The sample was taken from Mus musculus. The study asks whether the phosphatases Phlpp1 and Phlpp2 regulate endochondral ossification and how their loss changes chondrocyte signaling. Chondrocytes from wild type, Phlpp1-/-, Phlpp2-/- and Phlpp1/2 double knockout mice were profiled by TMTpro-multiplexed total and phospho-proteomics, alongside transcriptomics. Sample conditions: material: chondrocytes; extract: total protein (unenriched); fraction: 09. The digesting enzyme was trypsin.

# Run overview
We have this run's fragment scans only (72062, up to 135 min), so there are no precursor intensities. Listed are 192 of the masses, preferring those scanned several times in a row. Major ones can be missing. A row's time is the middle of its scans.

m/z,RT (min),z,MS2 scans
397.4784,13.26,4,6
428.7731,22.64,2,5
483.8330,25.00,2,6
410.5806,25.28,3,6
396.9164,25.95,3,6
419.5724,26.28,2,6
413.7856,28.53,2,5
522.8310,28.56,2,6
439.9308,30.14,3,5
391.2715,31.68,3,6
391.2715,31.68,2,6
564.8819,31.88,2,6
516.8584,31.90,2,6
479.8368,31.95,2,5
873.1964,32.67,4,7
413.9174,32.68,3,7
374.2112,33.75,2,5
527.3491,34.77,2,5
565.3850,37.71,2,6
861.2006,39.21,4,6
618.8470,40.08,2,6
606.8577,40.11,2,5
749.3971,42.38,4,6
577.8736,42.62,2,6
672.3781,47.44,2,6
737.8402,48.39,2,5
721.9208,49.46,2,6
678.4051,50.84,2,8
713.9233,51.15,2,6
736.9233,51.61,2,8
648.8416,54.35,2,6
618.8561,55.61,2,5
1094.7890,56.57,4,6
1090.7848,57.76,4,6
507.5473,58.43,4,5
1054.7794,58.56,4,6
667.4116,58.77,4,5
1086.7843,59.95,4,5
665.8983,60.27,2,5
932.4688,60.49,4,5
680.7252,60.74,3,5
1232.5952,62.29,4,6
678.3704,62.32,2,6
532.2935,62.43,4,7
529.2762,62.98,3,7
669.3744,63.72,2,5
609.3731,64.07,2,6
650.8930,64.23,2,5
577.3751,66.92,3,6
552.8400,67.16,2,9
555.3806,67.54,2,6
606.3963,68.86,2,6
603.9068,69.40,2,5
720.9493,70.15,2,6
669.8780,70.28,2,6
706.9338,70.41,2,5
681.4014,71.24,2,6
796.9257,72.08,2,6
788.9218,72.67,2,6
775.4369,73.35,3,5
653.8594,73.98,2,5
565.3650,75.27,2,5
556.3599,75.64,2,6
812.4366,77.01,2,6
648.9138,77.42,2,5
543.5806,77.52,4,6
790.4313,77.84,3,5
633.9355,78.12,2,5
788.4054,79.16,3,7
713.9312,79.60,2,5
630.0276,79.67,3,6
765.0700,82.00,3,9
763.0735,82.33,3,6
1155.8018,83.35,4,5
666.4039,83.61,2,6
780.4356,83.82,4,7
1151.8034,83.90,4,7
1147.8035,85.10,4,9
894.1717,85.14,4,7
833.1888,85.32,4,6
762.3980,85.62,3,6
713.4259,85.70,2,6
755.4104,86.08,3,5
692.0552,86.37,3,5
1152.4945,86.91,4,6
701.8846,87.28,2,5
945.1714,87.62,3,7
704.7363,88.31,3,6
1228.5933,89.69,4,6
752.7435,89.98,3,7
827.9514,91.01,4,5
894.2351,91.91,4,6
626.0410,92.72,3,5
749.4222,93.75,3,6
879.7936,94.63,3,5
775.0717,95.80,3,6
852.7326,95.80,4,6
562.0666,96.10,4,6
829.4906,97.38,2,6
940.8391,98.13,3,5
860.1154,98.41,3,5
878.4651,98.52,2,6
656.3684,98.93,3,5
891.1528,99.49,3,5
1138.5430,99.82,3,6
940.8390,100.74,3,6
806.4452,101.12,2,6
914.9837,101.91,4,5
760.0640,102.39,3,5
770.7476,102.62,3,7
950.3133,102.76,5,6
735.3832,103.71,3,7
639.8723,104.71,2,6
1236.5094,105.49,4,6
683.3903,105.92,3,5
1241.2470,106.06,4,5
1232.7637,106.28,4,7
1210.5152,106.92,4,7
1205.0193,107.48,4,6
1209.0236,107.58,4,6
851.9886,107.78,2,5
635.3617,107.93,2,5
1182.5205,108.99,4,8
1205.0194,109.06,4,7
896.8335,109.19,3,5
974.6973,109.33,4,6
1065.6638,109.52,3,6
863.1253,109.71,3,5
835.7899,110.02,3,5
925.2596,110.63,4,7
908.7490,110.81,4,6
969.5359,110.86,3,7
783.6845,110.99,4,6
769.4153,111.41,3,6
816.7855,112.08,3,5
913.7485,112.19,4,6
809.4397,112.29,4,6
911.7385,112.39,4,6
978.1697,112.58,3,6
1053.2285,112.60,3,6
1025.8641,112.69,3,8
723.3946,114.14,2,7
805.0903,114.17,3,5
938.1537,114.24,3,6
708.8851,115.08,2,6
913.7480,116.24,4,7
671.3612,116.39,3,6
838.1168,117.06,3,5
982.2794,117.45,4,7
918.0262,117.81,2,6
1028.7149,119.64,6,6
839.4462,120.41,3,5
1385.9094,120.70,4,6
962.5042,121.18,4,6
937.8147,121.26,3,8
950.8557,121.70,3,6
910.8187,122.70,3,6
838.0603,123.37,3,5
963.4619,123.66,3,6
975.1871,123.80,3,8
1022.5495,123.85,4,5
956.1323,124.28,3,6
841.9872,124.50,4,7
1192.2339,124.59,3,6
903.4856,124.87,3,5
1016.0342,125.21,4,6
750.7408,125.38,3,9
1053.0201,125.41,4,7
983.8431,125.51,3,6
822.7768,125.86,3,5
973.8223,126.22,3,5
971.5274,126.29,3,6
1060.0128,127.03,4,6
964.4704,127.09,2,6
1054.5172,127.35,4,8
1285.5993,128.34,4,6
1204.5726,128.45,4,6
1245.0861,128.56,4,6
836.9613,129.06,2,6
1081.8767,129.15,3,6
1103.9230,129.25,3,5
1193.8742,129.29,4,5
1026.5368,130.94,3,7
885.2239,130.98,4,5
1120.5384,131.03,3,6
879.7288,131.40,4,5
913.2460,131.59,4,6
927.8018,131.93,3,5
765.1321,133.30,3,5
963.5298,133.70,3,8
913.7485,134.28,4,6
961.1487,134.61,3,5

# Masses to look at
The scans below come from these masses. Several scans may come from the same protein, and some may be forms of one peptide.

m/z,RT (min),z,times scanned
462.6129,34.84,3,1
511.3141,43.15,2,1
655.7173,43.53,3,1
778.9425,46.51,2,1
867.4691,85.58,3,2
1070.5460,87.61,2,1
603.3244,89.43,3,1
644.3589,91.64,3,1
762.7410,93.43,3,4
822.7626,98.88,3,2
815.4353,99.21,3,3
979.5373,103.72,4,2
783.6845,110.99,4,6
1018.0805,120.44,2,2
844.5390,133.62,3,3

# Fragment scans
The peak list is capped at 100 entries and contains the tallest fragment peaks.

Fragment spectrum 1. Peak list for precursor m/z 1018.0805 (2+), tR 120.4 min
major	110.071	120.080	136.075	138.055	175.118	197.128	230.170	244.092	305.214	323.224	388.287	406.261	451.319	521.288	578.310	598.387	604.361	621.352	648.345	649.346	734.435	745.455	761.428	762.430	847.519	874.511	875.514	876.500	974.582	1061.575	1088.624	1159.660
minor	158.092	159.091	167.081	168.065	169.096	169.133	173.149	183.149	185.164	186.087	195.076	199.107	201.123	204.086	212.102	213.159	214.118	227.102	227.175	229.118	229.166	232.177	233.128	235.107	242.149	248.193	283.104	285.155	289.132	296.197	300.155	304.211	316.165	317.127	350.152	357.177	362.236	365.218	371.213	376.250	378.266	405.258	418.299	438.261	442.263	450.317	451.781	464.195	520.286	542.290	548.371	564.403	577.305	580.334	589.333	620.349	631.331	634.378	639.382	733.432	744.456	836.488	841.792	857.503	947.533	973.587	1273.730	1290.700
Fragment matches:
- 451.319: y1 +K(tmtpro)
- 598.387: y2 +F
- 745.455: y3 +F
- 876.500: y4 +M
- 947.533: y5 +A
- 1061.575: y6 +N
- 1273.730: y8 +LV
- 406.261: b1 +(tmtpro)-T
- 521.288: b2 +D
- 578.310: b3 +G
- 649.346: b4 +A
- 762.430: b5 +L
- 875.514: b6 +L
- 974.582: b7 +V
- 1088.624: b8 +N
- 1159.660: b9 +A
- 1290.700: b10 +M
- 631.331: b4-H2O
- 857.503: b6-H2O
- 378.266: a1
- 621.352: a4
- 734.435: a5
- 847.519: a6
- 158.092: int. NA-CO
- 185.164: int. LV-CO
- 186.087: int. NA
- 213.159: int. LV
- 214.118: int. VN
- 227.175: int. LL
- 242.149: int. GAL
- 244.092: int. DGA
- 285.155: int. VNA
- 317.127: int. NAM
- 350.152: int. AMF
- 357.177: int. DGAL
- 464.195: int. NAMF
- 120.080: imm. F
- 305.214: tag ion
Match: (tmtpro)-TDGALLVNAMFFK(tmtpro) - 0.99
From: Serpin H1 (Serpinh1, P19324)

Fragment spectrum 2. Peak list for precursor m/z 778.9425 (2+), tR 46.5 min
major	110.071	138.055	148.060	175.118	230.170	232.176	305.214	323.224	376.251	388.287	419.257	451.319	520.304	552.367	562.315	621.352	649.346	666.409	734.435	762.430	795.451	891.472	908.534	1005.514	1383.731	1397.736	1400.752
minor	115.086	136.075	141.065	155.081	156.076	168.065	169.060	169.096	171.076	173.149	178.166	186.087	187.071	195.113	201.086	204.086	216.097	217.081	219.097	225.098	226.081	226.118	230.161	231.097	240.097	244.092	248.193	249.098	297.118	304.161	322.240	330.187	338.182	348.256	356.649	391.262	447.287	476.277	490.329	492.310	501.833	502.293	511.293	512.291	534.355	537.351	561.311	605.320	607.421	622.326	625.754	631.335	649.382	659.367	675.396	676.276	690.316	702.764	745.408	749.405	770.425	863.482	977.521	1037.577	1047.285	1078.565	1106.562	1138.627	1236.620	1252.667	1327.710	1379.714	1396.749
Fragment matches:
- 451.319: y1 +K(tmtpro)
- 552.367: y2 +T
- 666.409: y3 +N
- 795.451: y4 +E
- 908.534: y5 +I
- 1037.577: y6 +E
- 1138.627: y7 +T
- 419.257: b1 +(tmtpro)-N
- 520.304: b2 +T
- 649.346: b3 +E
- 762.430: b4 +I
- 891.472: b5 +E
- 1005.514: b6 +N
- 1106.562: b7 +T
- 534.355: y2-H2O
- 649.382: y3-NH3
- 502.293: b2-H2O
- 631.335: b3-H2O
- 745.408: b4-NH3
- 391.262: a1
- 492.310: a2
- 621.352: a3
- 734.435: a4
- 863.482: a5
- 977.521: a6
- 1078.565: a7
- 770.425: parent-NH3(2+)
- 305.214: tag ion
Match: (tmtpro)-NTEIENTK(tmtpro) - 0.99
From: Tax1-binding protein 1 homolog (Tax1bp1, Q3UKC1)

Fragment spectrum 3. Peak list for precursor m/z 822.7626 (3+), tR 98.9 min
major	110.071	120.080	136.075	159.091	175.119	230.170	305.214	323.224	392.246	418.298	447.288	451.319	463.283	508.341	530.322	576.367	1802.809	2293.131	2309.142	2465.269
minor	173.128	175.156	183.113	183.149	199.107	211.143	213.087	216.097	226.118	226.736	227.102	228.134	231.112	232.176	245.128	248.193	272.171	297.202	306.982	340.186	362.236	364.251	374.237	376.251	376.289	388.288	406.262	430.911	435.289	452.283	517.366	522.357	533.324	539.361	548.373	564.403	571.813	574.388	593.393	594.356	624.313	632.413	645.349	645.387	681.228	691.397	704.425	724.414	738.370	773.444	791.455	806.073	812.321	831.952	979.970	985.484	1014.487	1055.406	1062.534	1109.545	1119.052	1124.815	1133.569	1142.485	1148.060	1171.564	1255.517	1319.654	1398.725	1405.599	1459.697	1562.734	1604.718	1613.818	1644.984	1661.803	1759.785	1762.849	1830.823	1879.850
Fragment matches:
- 451.319: y1 +K(tmtpro)
- 508.341: y2 +G
- 645.349: y3 +D(na)
- 1062.534: y7
- 1133.569: y8 +A
- 1319.654: y9 +W
- 1562.734: y11 +NE
- 1762.849: y13 +SI
- 392.246: b1 +(tmtpro)-S
- 463.283: b2 +A
- 576.367: b3 +L
- 704.425: b4 +Q
- 791.455: b5 +S
- 773.444: b5-H2O
- 364.251: a1
- 435.289: a2
- 548.373: a3
- 159.091: imm. W
- 305.214: tag ion
Match: (tmtpro)-SALQSINEWASQTTDGK(tmtpro) with a sodium ion in place of a proton (+21.982 Da) (unlocalised) - 0.90
From: Serpin H1 (Serpinh1, P19324)

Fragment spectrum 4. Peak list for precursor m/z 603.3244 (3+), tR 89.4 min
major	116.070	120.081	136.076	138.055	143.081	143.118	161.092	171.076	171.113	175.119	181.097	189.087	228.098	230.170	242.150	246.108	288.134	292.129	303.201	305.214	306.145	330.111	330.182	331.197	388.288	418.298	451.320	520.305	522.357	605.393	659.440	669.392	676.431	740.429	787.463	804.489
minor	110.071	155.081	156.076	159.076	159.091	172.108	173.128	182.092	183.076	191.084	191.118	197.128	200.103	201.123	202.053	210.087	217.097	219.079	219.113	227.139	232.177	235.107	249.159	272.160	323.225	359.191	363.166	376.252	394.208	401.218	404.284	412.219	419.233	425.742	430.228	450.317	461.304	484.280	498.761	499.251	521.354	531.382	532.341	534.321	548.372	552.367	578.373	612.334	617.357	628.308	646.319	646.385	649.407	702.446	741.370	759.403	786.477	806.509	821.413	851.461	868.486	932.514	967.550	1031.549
Fragment matches:
- 451.320: y1 +K(tmtpro)
- 522.357: y2 +A
- 669.392: y3 +M(ox)
- 740.429: y4 +A
- 868.486: y5 +Q
- 1031.549: y6 +Y
- 189.087: b2 +ST
- 246.108: b3 +G
- 359.191: b4 +L
- 430.228: b5 +A
- 605.393: y3-CH4SO
- 676.431: y4-CH4SO
- 804.489: y5-CH4SO
- 851.461: y5-NH3
- 967.550: y6-CH4SO
- 171.076: b2-H2O
- 228.098: b3-H2O
- 412.219: b5-H2O
- 646.319: b7-H2O
- 759.403: b8-H2O
- 161.092: a2
- 331.197: a4
- 143.118: int. GL-CO
- 159.076: int. TG
- 171.113: int. GL
- 172.108: int. QA-CO
- 173.128: int. SL-CO
- 191.084: int. AM(ox)-CO
- 191.118: int. AF-CO
- 200.103: int. QA
- 201.123: int. SL
- 217.097: int. FS-H2O
- 219.079: int. AM(ox)
- 219.113: int. AF
- 235.107: int. FS
- 242.150: int. GLA
- 272.160: int. TGL
- 288.134: int. AFS-H2O
- 292.129: int. YQ
- 306.145: int. AFS
- 363.166: int. YQA
- 120.081: imm. F
- 136.076: imm. Y
- 305.214: tag ion
Match: STGLAFSLYQAM(ox)AK(tmtpro) - 0.99
From: Serpin H1 (Serpinh1, P19324)

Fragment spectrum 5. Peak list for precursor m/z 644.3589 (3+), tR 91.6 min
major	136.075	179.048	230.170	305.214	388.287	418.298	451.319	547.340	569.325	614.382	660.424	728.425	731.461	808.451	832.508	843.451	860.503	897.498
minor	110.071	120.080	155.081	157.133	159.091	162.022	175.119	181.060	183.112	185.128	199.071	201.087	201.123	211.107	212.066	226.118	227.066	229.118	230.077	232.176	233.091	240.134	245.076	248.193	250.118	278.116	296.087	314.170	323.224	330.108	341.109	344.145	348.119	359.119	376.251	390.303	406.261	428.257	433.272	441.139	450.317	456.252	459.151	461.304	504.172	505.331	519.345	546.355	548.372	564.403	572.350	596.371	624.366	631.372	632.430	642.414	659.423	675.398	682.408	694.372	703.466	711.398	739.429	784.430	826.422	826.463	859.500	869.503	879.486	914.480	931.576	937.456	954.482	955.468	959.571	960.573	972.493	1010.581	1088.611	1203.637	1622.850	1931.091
Fragment matches:
- 451.319: y1 +K(tmtpro)
- 614.382: y2 +Y
- 728.425: y3 +N
- 843.451: y4 +D
- 972.493: y5 +E
- 418.298: b1 +(tmtpro)-L
- 547.340: b2 +E
- 660.424: b3 +L
- 731.461: b4 +A
- 860.503: b5 +E
- 959.571: b6 +V
- 1088.611: b7 +E
- 1203.637: b8 +D
- 596.371: y2-H2O
- 711.398: y3-NH3
- 826.422: y4-NH3
- 954.482: y5-H2O
- 955.468: y5-NH3
- 642.414: b3-H2O
- 390.303: a1
- 519.345: a2
- 632.430: a3
- 703.466: a4
- 832.508: a5
- 931.576: a6
- 157.133: int. LA-CO
- 185.128: int. LA
- 201.087: int. AE
- 201.123: int. EV-CO
- 211.107: int. EV-H2O
- 227.066: int. ED-H2O
- 229.118: int. EV
- 230.077: int. DN
- 245.076: int. ED
- 314.170: int. ELA
- 341.109: int. EDN-H2O
- 344.145: int. VED
- 359.119: int. EDN
- 136.075: imm. Y
- 305.214: tag ion
- 960.573: b6 M+1
Match: (tmtpro)-LELAEVEDNYK(tmtpro) - 0.99
From: Tax1-binding protein 1 homolog (Tax1bp1, Q3UKC1)

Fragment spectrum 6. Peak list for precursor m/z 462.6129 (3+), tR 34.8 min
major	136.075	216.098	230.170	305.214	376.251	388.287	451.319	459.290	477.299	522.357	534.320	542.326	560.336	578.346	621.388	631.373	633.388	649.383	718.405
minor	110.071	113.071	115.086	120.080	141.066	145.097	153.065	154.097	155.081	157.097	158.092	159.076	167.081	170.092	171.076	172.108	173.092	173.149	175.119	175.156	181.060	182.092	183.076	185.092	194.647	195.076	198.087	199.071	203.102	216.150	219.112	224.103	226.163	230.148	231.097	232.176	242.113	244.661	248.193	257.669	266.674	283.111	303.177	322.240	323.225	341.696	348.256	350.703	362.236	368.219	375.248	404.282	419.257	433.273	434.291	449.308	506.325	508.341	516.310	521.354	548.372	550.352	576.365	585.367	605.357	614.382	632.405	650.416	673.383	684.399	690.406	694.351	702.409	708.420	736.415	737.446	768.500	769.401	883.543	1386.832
Fragment matches:
- 451.319: y1 +K(tmtpro)
- 226.163: y1(2+)
- 522.357: y2 +A
- 650.416: y3 +Q
- 737.446: y4 +S
- 376.251: b1 +(tmtpro)-A
- 477.299: b2 +T
- 578.346: b3 +T
- 649.383: b4 +A
- 736.415: b5 +S
- 434.291: y1-NH3
- 632.405: y3-H2O
- 633.388: y3-NH3
- 459.290: b2-H2O
- 560.336: b3-H2O
- 631.373: b4-H2O
- 718.405: b5-H2O
- 348.256: a1
- 449.308: a2
- 550.352: a3
- 621.388: a4
- 708.420: a5
- 141.066: int. AS-H2O
- 145.097: int. TA-CO
- 155.081: int. TA-H2O
- 159.076: int. AS
- 173.092: int. TA
- 185.092: int. TT-H2O
- 198.087: int. SQ-H2O
- 203.102: int. TT
- 216.098: int. SQ
- 305.214: tag ion
Match: (tmtpro)-ATTASQAK(tmtpro) - 0.99
From: Serpin H1 (Serpinh1, P19324)

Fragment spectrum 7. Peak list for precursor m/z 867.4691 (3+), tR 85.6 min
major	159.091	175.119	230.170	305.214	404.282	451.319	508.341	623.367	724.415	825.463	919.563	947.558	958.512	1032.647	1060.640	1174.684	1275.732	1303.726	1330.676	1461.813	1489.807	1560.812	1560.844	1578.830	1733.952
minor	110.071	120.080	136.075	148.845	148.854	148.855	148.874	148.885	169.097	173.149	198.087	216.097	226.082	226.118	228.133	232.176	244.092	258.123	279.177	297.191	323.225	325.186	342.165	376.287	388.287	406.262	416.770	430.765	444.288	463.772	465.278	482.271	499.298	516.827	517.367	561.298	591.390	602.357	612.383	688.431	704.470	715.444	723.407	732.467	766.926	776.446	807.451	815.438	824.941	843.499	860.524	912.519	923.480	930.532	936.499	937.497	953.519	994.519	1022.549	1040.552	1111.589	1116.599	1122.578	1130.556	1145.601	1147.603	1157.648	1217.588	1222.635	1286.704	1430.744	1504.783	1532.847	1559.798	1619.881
Fragment matches:
- 451.319: y1 +K(tmtpro)
- 508.341: y2 +G
- 623.367: y3 +D
- 724.415: y4 +T
- 825.463: y5 +T
- 953.519: y6 +Q
- 1040.552: y7 +S
- 1111.589: y8 +A
- 732.467: b4
- 860.524: b5 +Q
- 430.765: b5(2+)
- 947.558: b6 +S
- 1060.640: b7 +I
- 1174.684: b8 +N
- 1303.726: b9 +E
- 1489.807: b10 +W
- 1560.844: b11 +A
- 807.451: y5-H2O
- 936.499: y6-NH3
- 1022.549: y7-H2O
- 602.357: b3-NH3
- 715.444: b4-NH3
- 843.499: b5-NH3
- 930.532: b6-NH3
- 465.278: b6-H2O(2+)
- 1157.648: b8-NH3
- 1286.704: b9-NH3
- 815.438: b12-H2O(2+)
- 591.390: a3
- 704.470: a4
- 919.563: a6
- 1032.647: a7
- 1275.732: a9
- 1461.813: a10
- 1532.847: a11
- 159.091: imm. W
- 305.214: tag ion
- 937.497: y6-NH3 M+1
Match: (tmtpro)-RSALQSINEWASQTTDGK(tmtpro) - 0.99
From: Serpin H1 (Serpinh1, P19324)

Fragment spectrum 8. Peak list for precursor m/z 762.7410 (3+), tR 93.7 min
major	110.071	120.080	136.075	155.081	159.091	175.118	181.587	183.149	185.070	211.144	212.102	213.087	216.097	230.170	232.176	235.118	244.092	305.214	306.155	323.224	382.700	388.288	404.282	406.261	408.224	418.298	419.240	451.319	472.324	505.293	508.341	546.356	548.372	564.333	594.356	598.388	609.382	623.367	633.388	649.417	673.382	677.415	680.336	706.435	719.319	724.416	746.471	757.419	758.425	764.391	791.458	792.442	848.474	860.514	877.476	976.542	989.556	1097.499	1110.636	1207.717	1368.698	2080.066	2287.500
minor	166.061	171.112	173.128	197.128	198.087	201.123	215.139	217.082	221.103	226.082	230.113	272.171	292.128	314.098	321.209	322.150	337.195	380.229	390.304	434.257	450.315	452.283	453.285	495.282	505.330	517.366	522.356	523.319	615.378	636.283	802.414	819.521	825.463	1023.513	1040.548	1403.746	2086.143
Against scan 7, the neutral mass is about 314.18 Da lighter. Recurring here: scan 7's y1, y2, y3, y4, y5 and y7. Shifted by that mass: that scan's b6 to 633.388 (b3 here), b7 to 746.471 (b4 here), b8 to 860.514 (b5 here), b9 to 989.556 (b6 here).
Fragment matches:
- 451.319: y1 +K(tmtpro)
- 508.341: y2 +G
- 623.367: y3 +D
- 724.416: y4 +T
- 825.463: y5 +T
- 1040.548: y7 +SQ
- 418.298: b1 +(tmtpro)-L
- 546.356: b2 +Q
- 633.388: b3 +S
- 746.471: b4 +I
- 860.514: b5 +N
- 989.556: b6 +E
- 615.378: b3-H2O
- 390.304: a1
- 159.091: imm. W
- 305.214: tag ion
Match: (tmtpro)-LQSINEWASQTTDGK(tmtpro) - 0.90
From: Serpin H1 (Serpinh1, P19324)

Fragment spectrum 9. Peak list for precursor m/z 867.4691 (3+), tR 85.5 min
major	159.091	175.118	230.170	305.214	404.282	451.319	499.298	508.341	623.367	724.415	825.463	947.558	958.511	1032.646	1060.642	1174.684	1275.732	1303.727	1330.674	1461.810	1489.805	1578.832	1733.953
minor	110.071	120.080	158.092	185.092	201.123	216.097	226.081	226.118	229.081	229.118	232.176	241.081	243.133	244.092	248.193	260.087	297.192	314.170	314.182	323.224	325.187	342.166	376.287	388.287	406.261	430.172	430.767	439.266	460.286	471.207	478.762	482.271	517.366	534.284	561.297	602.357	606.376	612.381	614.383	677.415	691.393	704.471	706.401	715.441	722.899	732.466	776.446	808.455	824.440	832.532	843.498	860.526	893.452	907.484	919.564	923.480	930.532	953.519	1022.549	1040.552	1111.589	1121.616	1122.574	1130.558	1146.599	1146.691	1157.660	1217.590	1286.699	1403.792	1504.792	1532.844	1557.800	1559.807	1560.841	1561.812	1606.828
Same precursor as scan 7 and at about the same time. Recurring here: scan 7's y1, y2, y3, y4, y5, y6, y7 and y8.
Fragment matches:
- 451.319: y1 +K(tmtpro)
- 508.341: y2 +G
- 623.367: y3 +D
- 724.415: y4 +T
- 825.463: y5 +T
- 953.519: y6 +Q
- 1040.552: y7 +S
- 1111.589: y8 +A
- 732.466: b4
- 860.526: b5 +Q
- 430.767: b5(2+)
- 947.558: b6 +S
- 1060.642: b7 +I
- 1174.684: b8 +N
- 1303.727: b9 +E
- 1489.805: b10 +W
- 1560.841: b11 +A
- 824.440: b12(2+) +S
- 706.401: y4-H2O
- 1022.549: y7-H2O
- 602.357: b3-NH3
- 715.441: b4-NH3
- 843.498: b5-NH3
- 930.532: b6-NH3
- 1157.660: b8-NH3
- 1286.699: b9-NH3
- 704.471: a4
- 832.532: a5
- 919.564: a6
- 1032.646: a7
- 1146.691: a8
- 1275.732: a9
- 1461.810: a10
- 1532.844: a11
- 430.172: int. NEW
- 159.091: imm. W
- 305.214: tag ion
Match: (tmtpro)-RSALQSINEWASQTTDGK(tmtpro) - 0.99
From: Serpin H1 (Serpinh1, P19324)

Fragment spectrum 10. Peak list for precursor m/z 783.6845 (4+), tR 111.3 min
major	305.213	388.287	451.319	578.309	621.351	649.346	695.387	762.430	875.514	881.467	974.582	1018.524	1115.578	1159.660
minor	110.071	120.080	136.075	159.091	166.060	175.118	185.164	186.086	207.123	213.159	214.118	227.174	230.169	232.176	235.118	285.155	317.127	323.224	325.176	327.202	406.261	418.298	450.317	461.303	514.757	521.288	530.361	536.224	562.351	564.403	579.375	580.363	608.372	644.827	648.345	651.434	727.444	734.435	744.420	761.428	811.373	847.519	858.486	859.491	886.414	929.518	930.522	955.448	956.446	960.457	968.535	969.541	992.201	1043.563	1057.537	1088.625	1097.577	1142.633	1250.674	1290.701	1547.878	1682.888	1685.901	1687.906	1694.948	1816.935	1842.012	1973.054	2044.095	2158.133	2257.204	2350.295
Compared with scan 1, this peptide measures about 1096.56 Da heavier. Shared peaks include that scan's b4, b5, b6, b7, b8, b9, b10 and y1. Moved by the same mass: that scan's y2 to 1694.948 (y8 here), y3 to 1842.012 (y9 here), y4 to 1973.054 (y10 here), y5 to 2044.095 (y11 here), y6 to 2158.133 (y12 here).
Fragment matches:
- 451.319: y1 +K(tmtpro)
- 580.363: y2 +E
- 695.387: y3 +D
- 881.467: y4 +W
- 1018.524: y5 +H
- 1115.578: y6 +P
- 1547.878: y7 +K(tmtpro)
- 1694.948: y8 +F
- 1842.012: y9 +F
- 1973.054: y10 +M
- 2044.095: y11 +A
- 2158.133: y12 +N
- 2257.204: y13 +V
- 406.261: b1 +(tmtpro)-T
- 521.288: b2 +D
- 578.309: b3 +G
- 649.346: b4 +A
- 762.430: b5 +L
- 875.514: b6 +L
- 974.582: b7 +V
- 1088.625: b8 +N
- 1159.660: b9 +A
- 1290.701: b10 +M
- 562.351: y2-H2O
- 1097.577: y6-H2O
- 744.420: b5-H2O
- 1142.633: b9-NH3
- 621.351: a4
- 734.435: a5
- 847.519: a6
- 185.164: int. LV-CO
- 186.086: int. NA
- 207.123: int. PH-CO
- 213.159: int. LV
- 214.118: int. VN
- 227.174: int. LL
- 235.118: int. PH
- 285.155: int. VNA
- 317.127: int. NAM
- 327.202: int. LVN
- 530.361: int. K(tmtpro)P
- 536.224: int. PHWD
- 727.444: int. FFK(tmtpro)
- 858.486: int. MFFK(tmtpro)
- 110.071: imm. H
- 120.080: imm. F
- 159.091: imm. W
- 305.213: tag ion
Match: (tmtpro)-TDGALLVNAMFFK(tmtpro)PHWDEK(tmtpro) - 0.99
From: Serpin H1 (Serpinh1, P19324)

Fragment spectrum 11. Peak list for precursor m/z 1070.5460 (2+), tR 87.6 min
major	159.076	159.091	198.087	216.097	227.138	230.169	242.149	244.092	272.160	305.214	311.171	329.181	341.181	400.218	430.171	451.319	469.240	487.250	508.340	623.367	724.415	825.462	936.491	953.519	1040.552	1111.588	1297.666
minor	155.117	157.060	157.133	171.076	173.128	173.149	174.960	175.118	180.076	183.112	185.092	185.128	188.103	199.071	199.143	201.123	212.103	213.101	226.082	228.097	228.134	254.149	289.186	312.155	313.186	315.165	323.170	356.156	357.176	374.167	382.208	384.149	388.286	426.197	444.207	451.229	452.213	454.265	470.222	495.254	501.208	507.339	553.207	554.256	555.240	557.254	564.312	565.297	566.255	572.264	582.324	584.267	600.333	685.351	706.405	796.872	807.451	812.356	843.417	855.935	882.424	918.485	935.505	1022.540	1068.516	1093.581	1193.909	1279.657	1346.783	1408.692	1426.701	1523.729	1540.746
Against scan 8, the neutral mass is about 146.12 Da lighter. Shared peaks include scan 8's y1, y2, y3, y4, y5 and y7. Shifted by that mass: scan 8's b4 to 600.333 (b6 here), b6 to 843.417 (b8 here).
Fragment matches:
- 451.319: y1 +K(tmtpro)
- 508.340: y2 +G
- 623.367: y3 +D
- 724.415: y4 +T
- 825.462: y5 +T
- 953.519: y6 +Q
- 1040.552: y7 +S
- 1111.588: y8 +A
- 1297.666: y9 +W
- 1426.701: y10 +E
- 1540.746: y11 +N
- 159.076: b2 +SA
- 272.160: b3 +L
- 400.218: b4 +Q
- 487.250: b5 +S
- 600.333: b6 +I
- 843.417: b8 +NE
- 706.405: y4-H2O
- 807.451: y5-H2O
- 935.505: y6-H2O
- 936.491: y6-NH3
- 1022.540: y7-H2O
- 1093.581: y8-H2O
- 1279.657: y9-H2O
- 1408.692: y10-H2O
- 1523.729: y11-NH3
- 254.149: b3-H2O
- 382.208: b4-H2O
- 469.240: b5-H2O
- 470.222: b5-NH3
- 582.324: b6-H2O
- 157.133: int. AL-CO
- 173.128: int. SI-CO
- 183.112: int. SI-H2O
- 185.128: int. AL
- 188.103: int. QS-CO
- 198.087: int. QS-H2O
- 201.123: int. SI
- 216.097: int. QS
- 226.082: int. NE-H2O
- 228.134: int. IN
- 242.149: int. LQ
- 244.092: int. NE
- 311.171: int. LQS-H2O
- 313.186: int. ALQ
- 315.165: int. SIN
- 329.181: int. LQS
- 357.176: int. INE
- 430.171: int. NEW
- 444.207: int. SINE
- 501.208: int. NEWA
- 159.091: imm. W
- 305.214: tag ion
Match: SALQSINEWASQTTDGK(tmtpro) - 0.99
From: Serpin H1 (Serpinh1, P19324)

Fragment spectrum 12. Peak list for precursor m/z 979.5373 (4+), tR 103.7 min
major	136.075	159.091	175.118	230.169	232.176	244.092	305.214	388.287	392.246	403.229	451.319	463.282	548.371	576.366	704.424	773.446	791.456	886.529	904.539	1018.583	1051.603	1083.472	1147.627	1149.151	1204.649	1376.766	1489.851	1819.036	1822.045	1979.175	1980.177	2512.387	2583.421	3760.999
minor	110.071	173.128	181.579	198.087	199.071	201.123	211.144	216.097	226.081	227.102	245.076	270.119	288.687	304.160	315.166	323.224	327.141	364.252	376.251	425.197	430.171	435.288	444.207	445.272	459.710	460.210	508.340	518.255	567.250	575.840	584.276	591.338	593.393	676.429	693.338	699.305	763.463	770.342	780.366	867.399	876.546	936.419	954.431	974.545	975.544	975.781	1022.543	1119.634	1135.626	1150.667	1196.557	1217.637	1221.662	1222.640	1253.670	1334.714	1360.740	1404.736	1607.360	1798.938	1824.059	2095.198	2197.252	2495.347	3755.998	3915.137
Compared with scan 3, this peptide measures about 1448.85 Da heavier. Recurring here: scan 3's b1, b2, b3, b4 and b5.
Fragment matches:
- 175.118: y1 +R
- 304.160: y2 +E
- 403.229: y3 +V
- 518.255: y4 +D
- 1051.603: y6 +TK(tmtpro)
- 1150.667: y7 +V
- 575.840: y7(2+)
- 1376.766: y9 +PE
- 1489.851: y10 +L
- 1979.175: y12 +GK(tmtpro)
- 392.246: b1 +(tmtpro)-S
- 463.282: b2 +A
- 576.366: b3 +L
- 704.424: b4 +Q
- 791.456: b5 +S
- 904.539: b6 +I
- 1018.583: b7 +N
- 1147.627: b8 +E
- 1404.736: b10 +WA
- 1204.649: b25(3+)
- 445.272: b2-H2O
- 773.446: b5-H2O
- 886.529: b6-H2O
- 364.252: a1
- 435.288: a2
- 548.371: a3
- 676.429: a4
- 763.463: a5
- 876.546: a6
- 1119.634: a8
- 3915.137: parent
- 173.128: int. SI-CO
- 198.087: int. QS-H2O
- 201.123: int. SI
- 211.144: int. LP
- 216.097: int. QS
- 226.081: int. NE-H2O
- 227.102: int. PE
- 244.092: int. NE
- 315.166: int. SIN
- 430.171: int. NEW
- 444.207: int. SINE
- 974.545: int. PEVTK(tmtpro)D
- 159.091: imm. W
- 305.214: tag ion
Match: (tmtpro)-SALQSINEWASQTTDGK(tmtpro)LPEVTK(tmtpro)DVER - 0.99
From: Serpin H1 (Serpinh1, P19324)

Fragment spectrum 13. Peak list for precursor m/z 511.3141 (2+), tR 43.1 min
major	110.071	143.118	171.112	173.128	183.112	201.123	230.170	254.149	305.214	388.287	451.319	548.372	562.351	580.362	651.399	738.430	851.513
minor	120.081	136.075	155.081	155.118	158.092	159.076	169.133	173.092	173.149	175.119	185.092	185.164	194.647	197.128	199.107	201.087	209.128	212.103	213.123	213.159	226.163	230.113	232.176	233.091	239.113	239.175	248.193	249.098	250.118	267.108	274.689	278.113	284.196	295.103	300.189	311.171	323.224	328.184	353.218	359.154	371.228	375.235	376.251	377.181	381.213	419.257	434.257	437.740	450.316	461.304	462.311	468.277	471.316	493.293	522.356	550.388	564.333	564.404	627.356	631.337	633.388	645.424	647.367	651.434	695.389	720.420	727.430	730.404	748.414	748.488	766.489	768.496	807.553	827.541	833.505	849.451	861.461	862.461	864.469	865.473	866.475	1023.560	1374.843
Fragment matches:
- 451.319: y1 +K(tmtpro)
- 580.362: y2 +E
- 651.399: y3 +A
- 738.430: y4 +S
- 851.513: y5 +L
- 171.112: b2 +AV
- 284.196: b3 +L
- 371.228: b4 +S
- 562.351: y2-H2O
- 633.388: y3-H2O
- 720.420: y4-H2O
- 833.505: y5-H2O
- 353.218: b4-H2O
- 143.118: a2
- 159.076: int. SA
- 173.092: int. AE-CO
- 173.128: int. LS-CO
- 183.112: int. LS-H2O
- 185.164: int. VL-CO
- 201.087: int. AE
- 201.123: int. LS
- 213.159: int. VL
- 300.189: int. VLS
- 305.214: tag ion
Match: AVLSAEK(tmtpro) - 0.98
From: Serpin H1 (Serpinh1, P19324) (or a close relative)

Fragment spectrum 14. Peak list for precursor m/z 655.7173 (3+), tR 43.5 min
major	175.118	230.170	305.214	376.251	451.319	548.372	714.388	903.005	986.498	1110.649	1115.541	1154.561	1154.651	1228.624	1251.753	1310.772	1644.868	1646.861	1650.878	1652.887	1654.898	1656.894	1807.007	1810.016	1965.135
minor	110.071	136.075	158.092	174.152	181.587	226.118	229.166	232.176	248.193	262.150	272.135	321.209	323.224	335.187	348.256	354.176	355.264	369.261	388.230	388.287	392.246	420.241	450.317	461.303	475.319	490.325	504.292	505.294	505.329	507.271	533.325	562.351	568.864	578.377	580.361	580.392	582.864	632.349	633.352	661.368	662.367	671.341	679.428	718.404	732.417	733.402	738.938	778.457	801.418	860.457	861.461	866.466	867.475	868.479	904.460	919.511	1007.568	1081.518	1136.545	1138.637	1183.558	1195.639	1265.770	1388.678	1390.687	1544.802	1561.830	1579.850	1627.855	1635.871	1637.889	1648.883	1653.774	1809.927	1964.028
Fragment matches:
- 175.118: y1 +R
- 262.150: y2 +S
- 714.388: y6
- 801.418: y7 +S
- 986.498: y9 +GQ
- 1115.541: y10 +E
- 1228.624: y11 +L
- 369.261: b1(2+) +(tmtpro)-K(tmtpro)
- 490.325: b3(2+) +LE
- 582.864: b5(2+) +GQ
- 1251.753: b6 +S
- 738.938: b8(2+) +PQ
- 158.092: y1-NH3
- 1965.135: parent
- 305.214: tag ion
Match: (tmtpro)-K(tmtpro)LEGQSPQQVSR - 0.90
From: Tax1-binding protein 1 homolog (Tax1bp1, Q3UKC1)

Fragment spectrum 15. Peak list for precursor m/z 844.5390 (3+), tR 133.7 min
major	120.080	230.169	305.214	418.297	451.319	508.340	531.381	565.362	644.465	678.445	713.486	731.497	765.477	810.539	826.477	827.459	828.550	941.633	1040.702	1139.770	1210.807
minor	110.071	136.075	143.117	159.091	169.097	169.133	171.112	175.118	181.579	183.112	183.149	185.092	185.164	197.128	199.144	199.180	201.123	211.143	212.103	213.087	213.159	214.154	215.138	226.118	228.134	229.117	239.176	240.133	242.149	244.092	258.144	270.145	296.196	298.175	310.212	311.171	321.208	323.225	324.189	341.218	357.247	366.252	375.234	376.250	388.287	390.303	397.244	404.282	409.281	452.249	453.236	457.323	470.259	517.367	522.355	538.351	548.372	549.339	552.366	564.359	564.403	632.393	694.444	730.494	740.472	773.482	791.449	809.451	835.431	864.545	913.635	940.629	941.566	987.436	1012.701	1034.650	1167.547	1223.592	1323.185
Fragment matches:
- 451.319: y1 +K(tmtpro)
- 508.340: y2 +G
- 565.362: y3 +G
- 678.445: y4 +L
- 765.477: y5 +S
- 864.545: y6 +V
- 1034.650: y8 +GL
- 418.297: b1 +(tmtpro)-I
- 531.381: b2 +L
- 644.465: b3 +L
- 731.497: b4 +S
- 828.550: b5 +P
- 941.633: b6 +L
- 1040.702: b7 +V
- 1139.770: b8 +V
- 1210.807: b9 +A
- 713.486: b4-H2O
- 810.539: b5-H2O
- 390.303: a1
- 913.635: a6
- 1012.701: a7
- 143.117: int. VA-CO
- 171.112: int. VA
- 183.112: int. LS-H2O
- 183.149: int. PL-CO
- 185.092: int. SP
- 185.164: int. LV-CO
- 199.144: int. VV
- 201.123: int. LS
- 211.143: int. PL
- 213.159: int. LV
- 228.134: int. LGG
- 240.133: int. VAS-H2O
- 258.144: int. VAS
- 298.175: int. LSP
- 310.212: int. PLV
- 397.244: int. SPLV
- 409.281: int. PLVV
- 305.214: tag ion
Match: (tmtpro)-ILLSPLVVASSLGLVSLGGK(tmtpro) - 0.99
From: Serpin H1 (Serpinh1, P19324)

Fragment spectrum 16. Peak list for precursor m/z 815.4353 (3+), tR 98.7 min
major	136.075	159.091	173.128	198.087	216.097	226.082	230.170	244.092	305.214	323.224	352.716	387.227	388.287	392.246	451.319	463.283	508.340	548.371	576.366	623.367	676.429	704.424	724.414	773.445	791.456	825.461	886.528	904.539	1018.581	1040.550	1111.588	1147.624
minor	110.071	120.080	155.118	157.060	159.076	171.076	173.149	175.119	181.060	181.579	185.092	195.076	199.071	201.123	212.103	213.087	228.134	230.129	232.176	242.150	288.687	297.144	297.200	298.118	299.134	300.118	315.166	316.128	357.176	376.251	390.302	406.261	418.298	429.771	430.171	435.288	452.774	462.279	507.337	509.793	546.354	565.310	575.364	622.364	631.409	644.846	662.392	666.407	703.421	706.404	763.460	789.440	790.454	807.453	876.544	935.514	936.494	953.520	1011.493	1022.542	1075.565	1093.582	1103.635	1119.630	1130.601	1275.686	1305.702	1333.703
Relative to scan 11, the neutral mass is about 304.21 Da heavier. The peaks in common include scan 11's y1, y2, y3, y4, y5, y6, y7 and y8. Moved by the same mass: scan 11's b2 to 463.283, b3 to 576.366, b4 to 704.424, b5 to 791.456, b6 to 904.539.
Fragment matches:
- 451.319: y1 +K(tmtpro)
- 508.340: y2 +G
- 623.367: y3 +D
- 724.414: y4 +T
- 825.461: y5 +T
- 953.520: y6 +Q
- 1040.550: y7 +S
- 1111.588: y8 +A
- 392.246: b1 +(tmtpro)-S
- 463.283: b2 +A
- 576.366: b3 +L
- 704.424: b4 +Q
- 791.456: b5 +S
- 904.539: b6 +I
- 1018.581: b7 +N
- 1147.624: b8 +E
- 1333.703: b9 +W
- 706.404: y4-H2O
- 807.453: y5-H2O
- 935.514: y6-H2O
- 936.494: y6-NH3
- 1022.542: y7-H2O
- 1093.582: y8-H2O
- 773.445: b5-H2O
- 886.528: b6-H2O
- 1130.601: b8-NH3
- 435.288: a2
- 548.371: a3
- 676.429: a4
- 763.460: a5
- 876.544: a6
- 1119.630: a8
- 1305.702: a9
- 159.076: int. AS
- 173.128: int. SI-CO
- 198.087: int. QS-H2O
- 201.123: int. SI
- 216.097: int. QS
- 226.082: int. NE-H2O
- 228.134: int. IN
- 242.150: int. LQ
- 244.092: int. NE
- 298.118: int. EW-H2O
- 315.166: int. SIN
- 316.128: int. EW
- 357.176: int. INE
- 430.171: int. NEW
- 159.091: imm. W
- 305.214: tag ion
Match: (tmtpro)-SALQSINEWASQTTDGK(tmtpro) - 0.99
From: Serpin H1 (Serpinh1, P19324)

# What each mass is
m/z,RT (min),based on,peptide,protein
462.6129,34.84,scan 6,(tmtpro)-ATTASQAK(tmtpro),Serpinh1
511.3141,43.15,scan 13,AVLSAEK(tmtpro),Serpinh1 (or a close relative)
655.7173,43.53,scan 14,(tmtpro)-K(tmtpro)LEGQSPQQVSR,Tax1bp1
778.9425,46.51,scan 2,(tmtpro)-NTEIENTK(tmtpro),Tax1bp1
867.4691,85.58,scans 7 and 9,(tmtpro)-RSALQSINEWASQTTDGK(tmtpro),Serpinh1
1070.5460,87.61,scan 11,SALQSINEWASQTTDGK(tmtpro),Serpinh1
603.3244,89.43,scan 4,STGLAFSLYQAM(ox)AK(tmtpro),Serpinh1
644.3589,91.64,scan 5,(tmtpro)-LELAEVEDNYK(tmtpro),Tax1bp1
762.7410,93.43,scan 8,(tmtpro)-LQSINEWASQTTDGK(tmtpro),Serpinh1
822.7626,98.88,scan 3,"(tmtpro)-SALQSINEWASQTTDGK(tmtpro) plus a sodium ion in place of a proton (+21.982 Da), site not determined",Serpinh1
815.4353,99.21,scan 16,(tmtpro)-SALQSINEWASQTTDGK(tmtpro),Serpinh1
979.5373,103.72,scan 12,(tmtpro)-SALQSINEWASQTTDGK(tmtpro)LPEVTK(tmtpro)DVER,Serpinh1
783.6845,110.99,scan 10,(tmtpro)-TDGALLVNAMFFK(tmtpro)PHWDEK(tmtpro),Serpinh1
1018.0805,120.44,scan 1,(tmtpro)-TDGALLVNAMFFK(tmtpro),Serpinh1
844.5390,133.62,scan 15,(tmtpro)-ILLSPLVVASSLGLVSLGGK(tmtpro),Serpinh1

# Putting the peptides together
- Scans 1, 3, 4, 6, 7, 8, 9, 10, 11, 12, 13, 15 and 16: 10 peptides of Serpin H1 (Serpinh1, P19324). These scans cover residues 46-59, 66-100 and 166-212 of its 417 residues. 1 of the peptides could also come from a close relative.
- Scans 2, 5 and 14: 3 peptides of Tax1-binding protein 1 homolog (Tax1bp1, Q3UKC1). These scans cover residues 289-296, 580-590 and 627-638 of its 814 residues.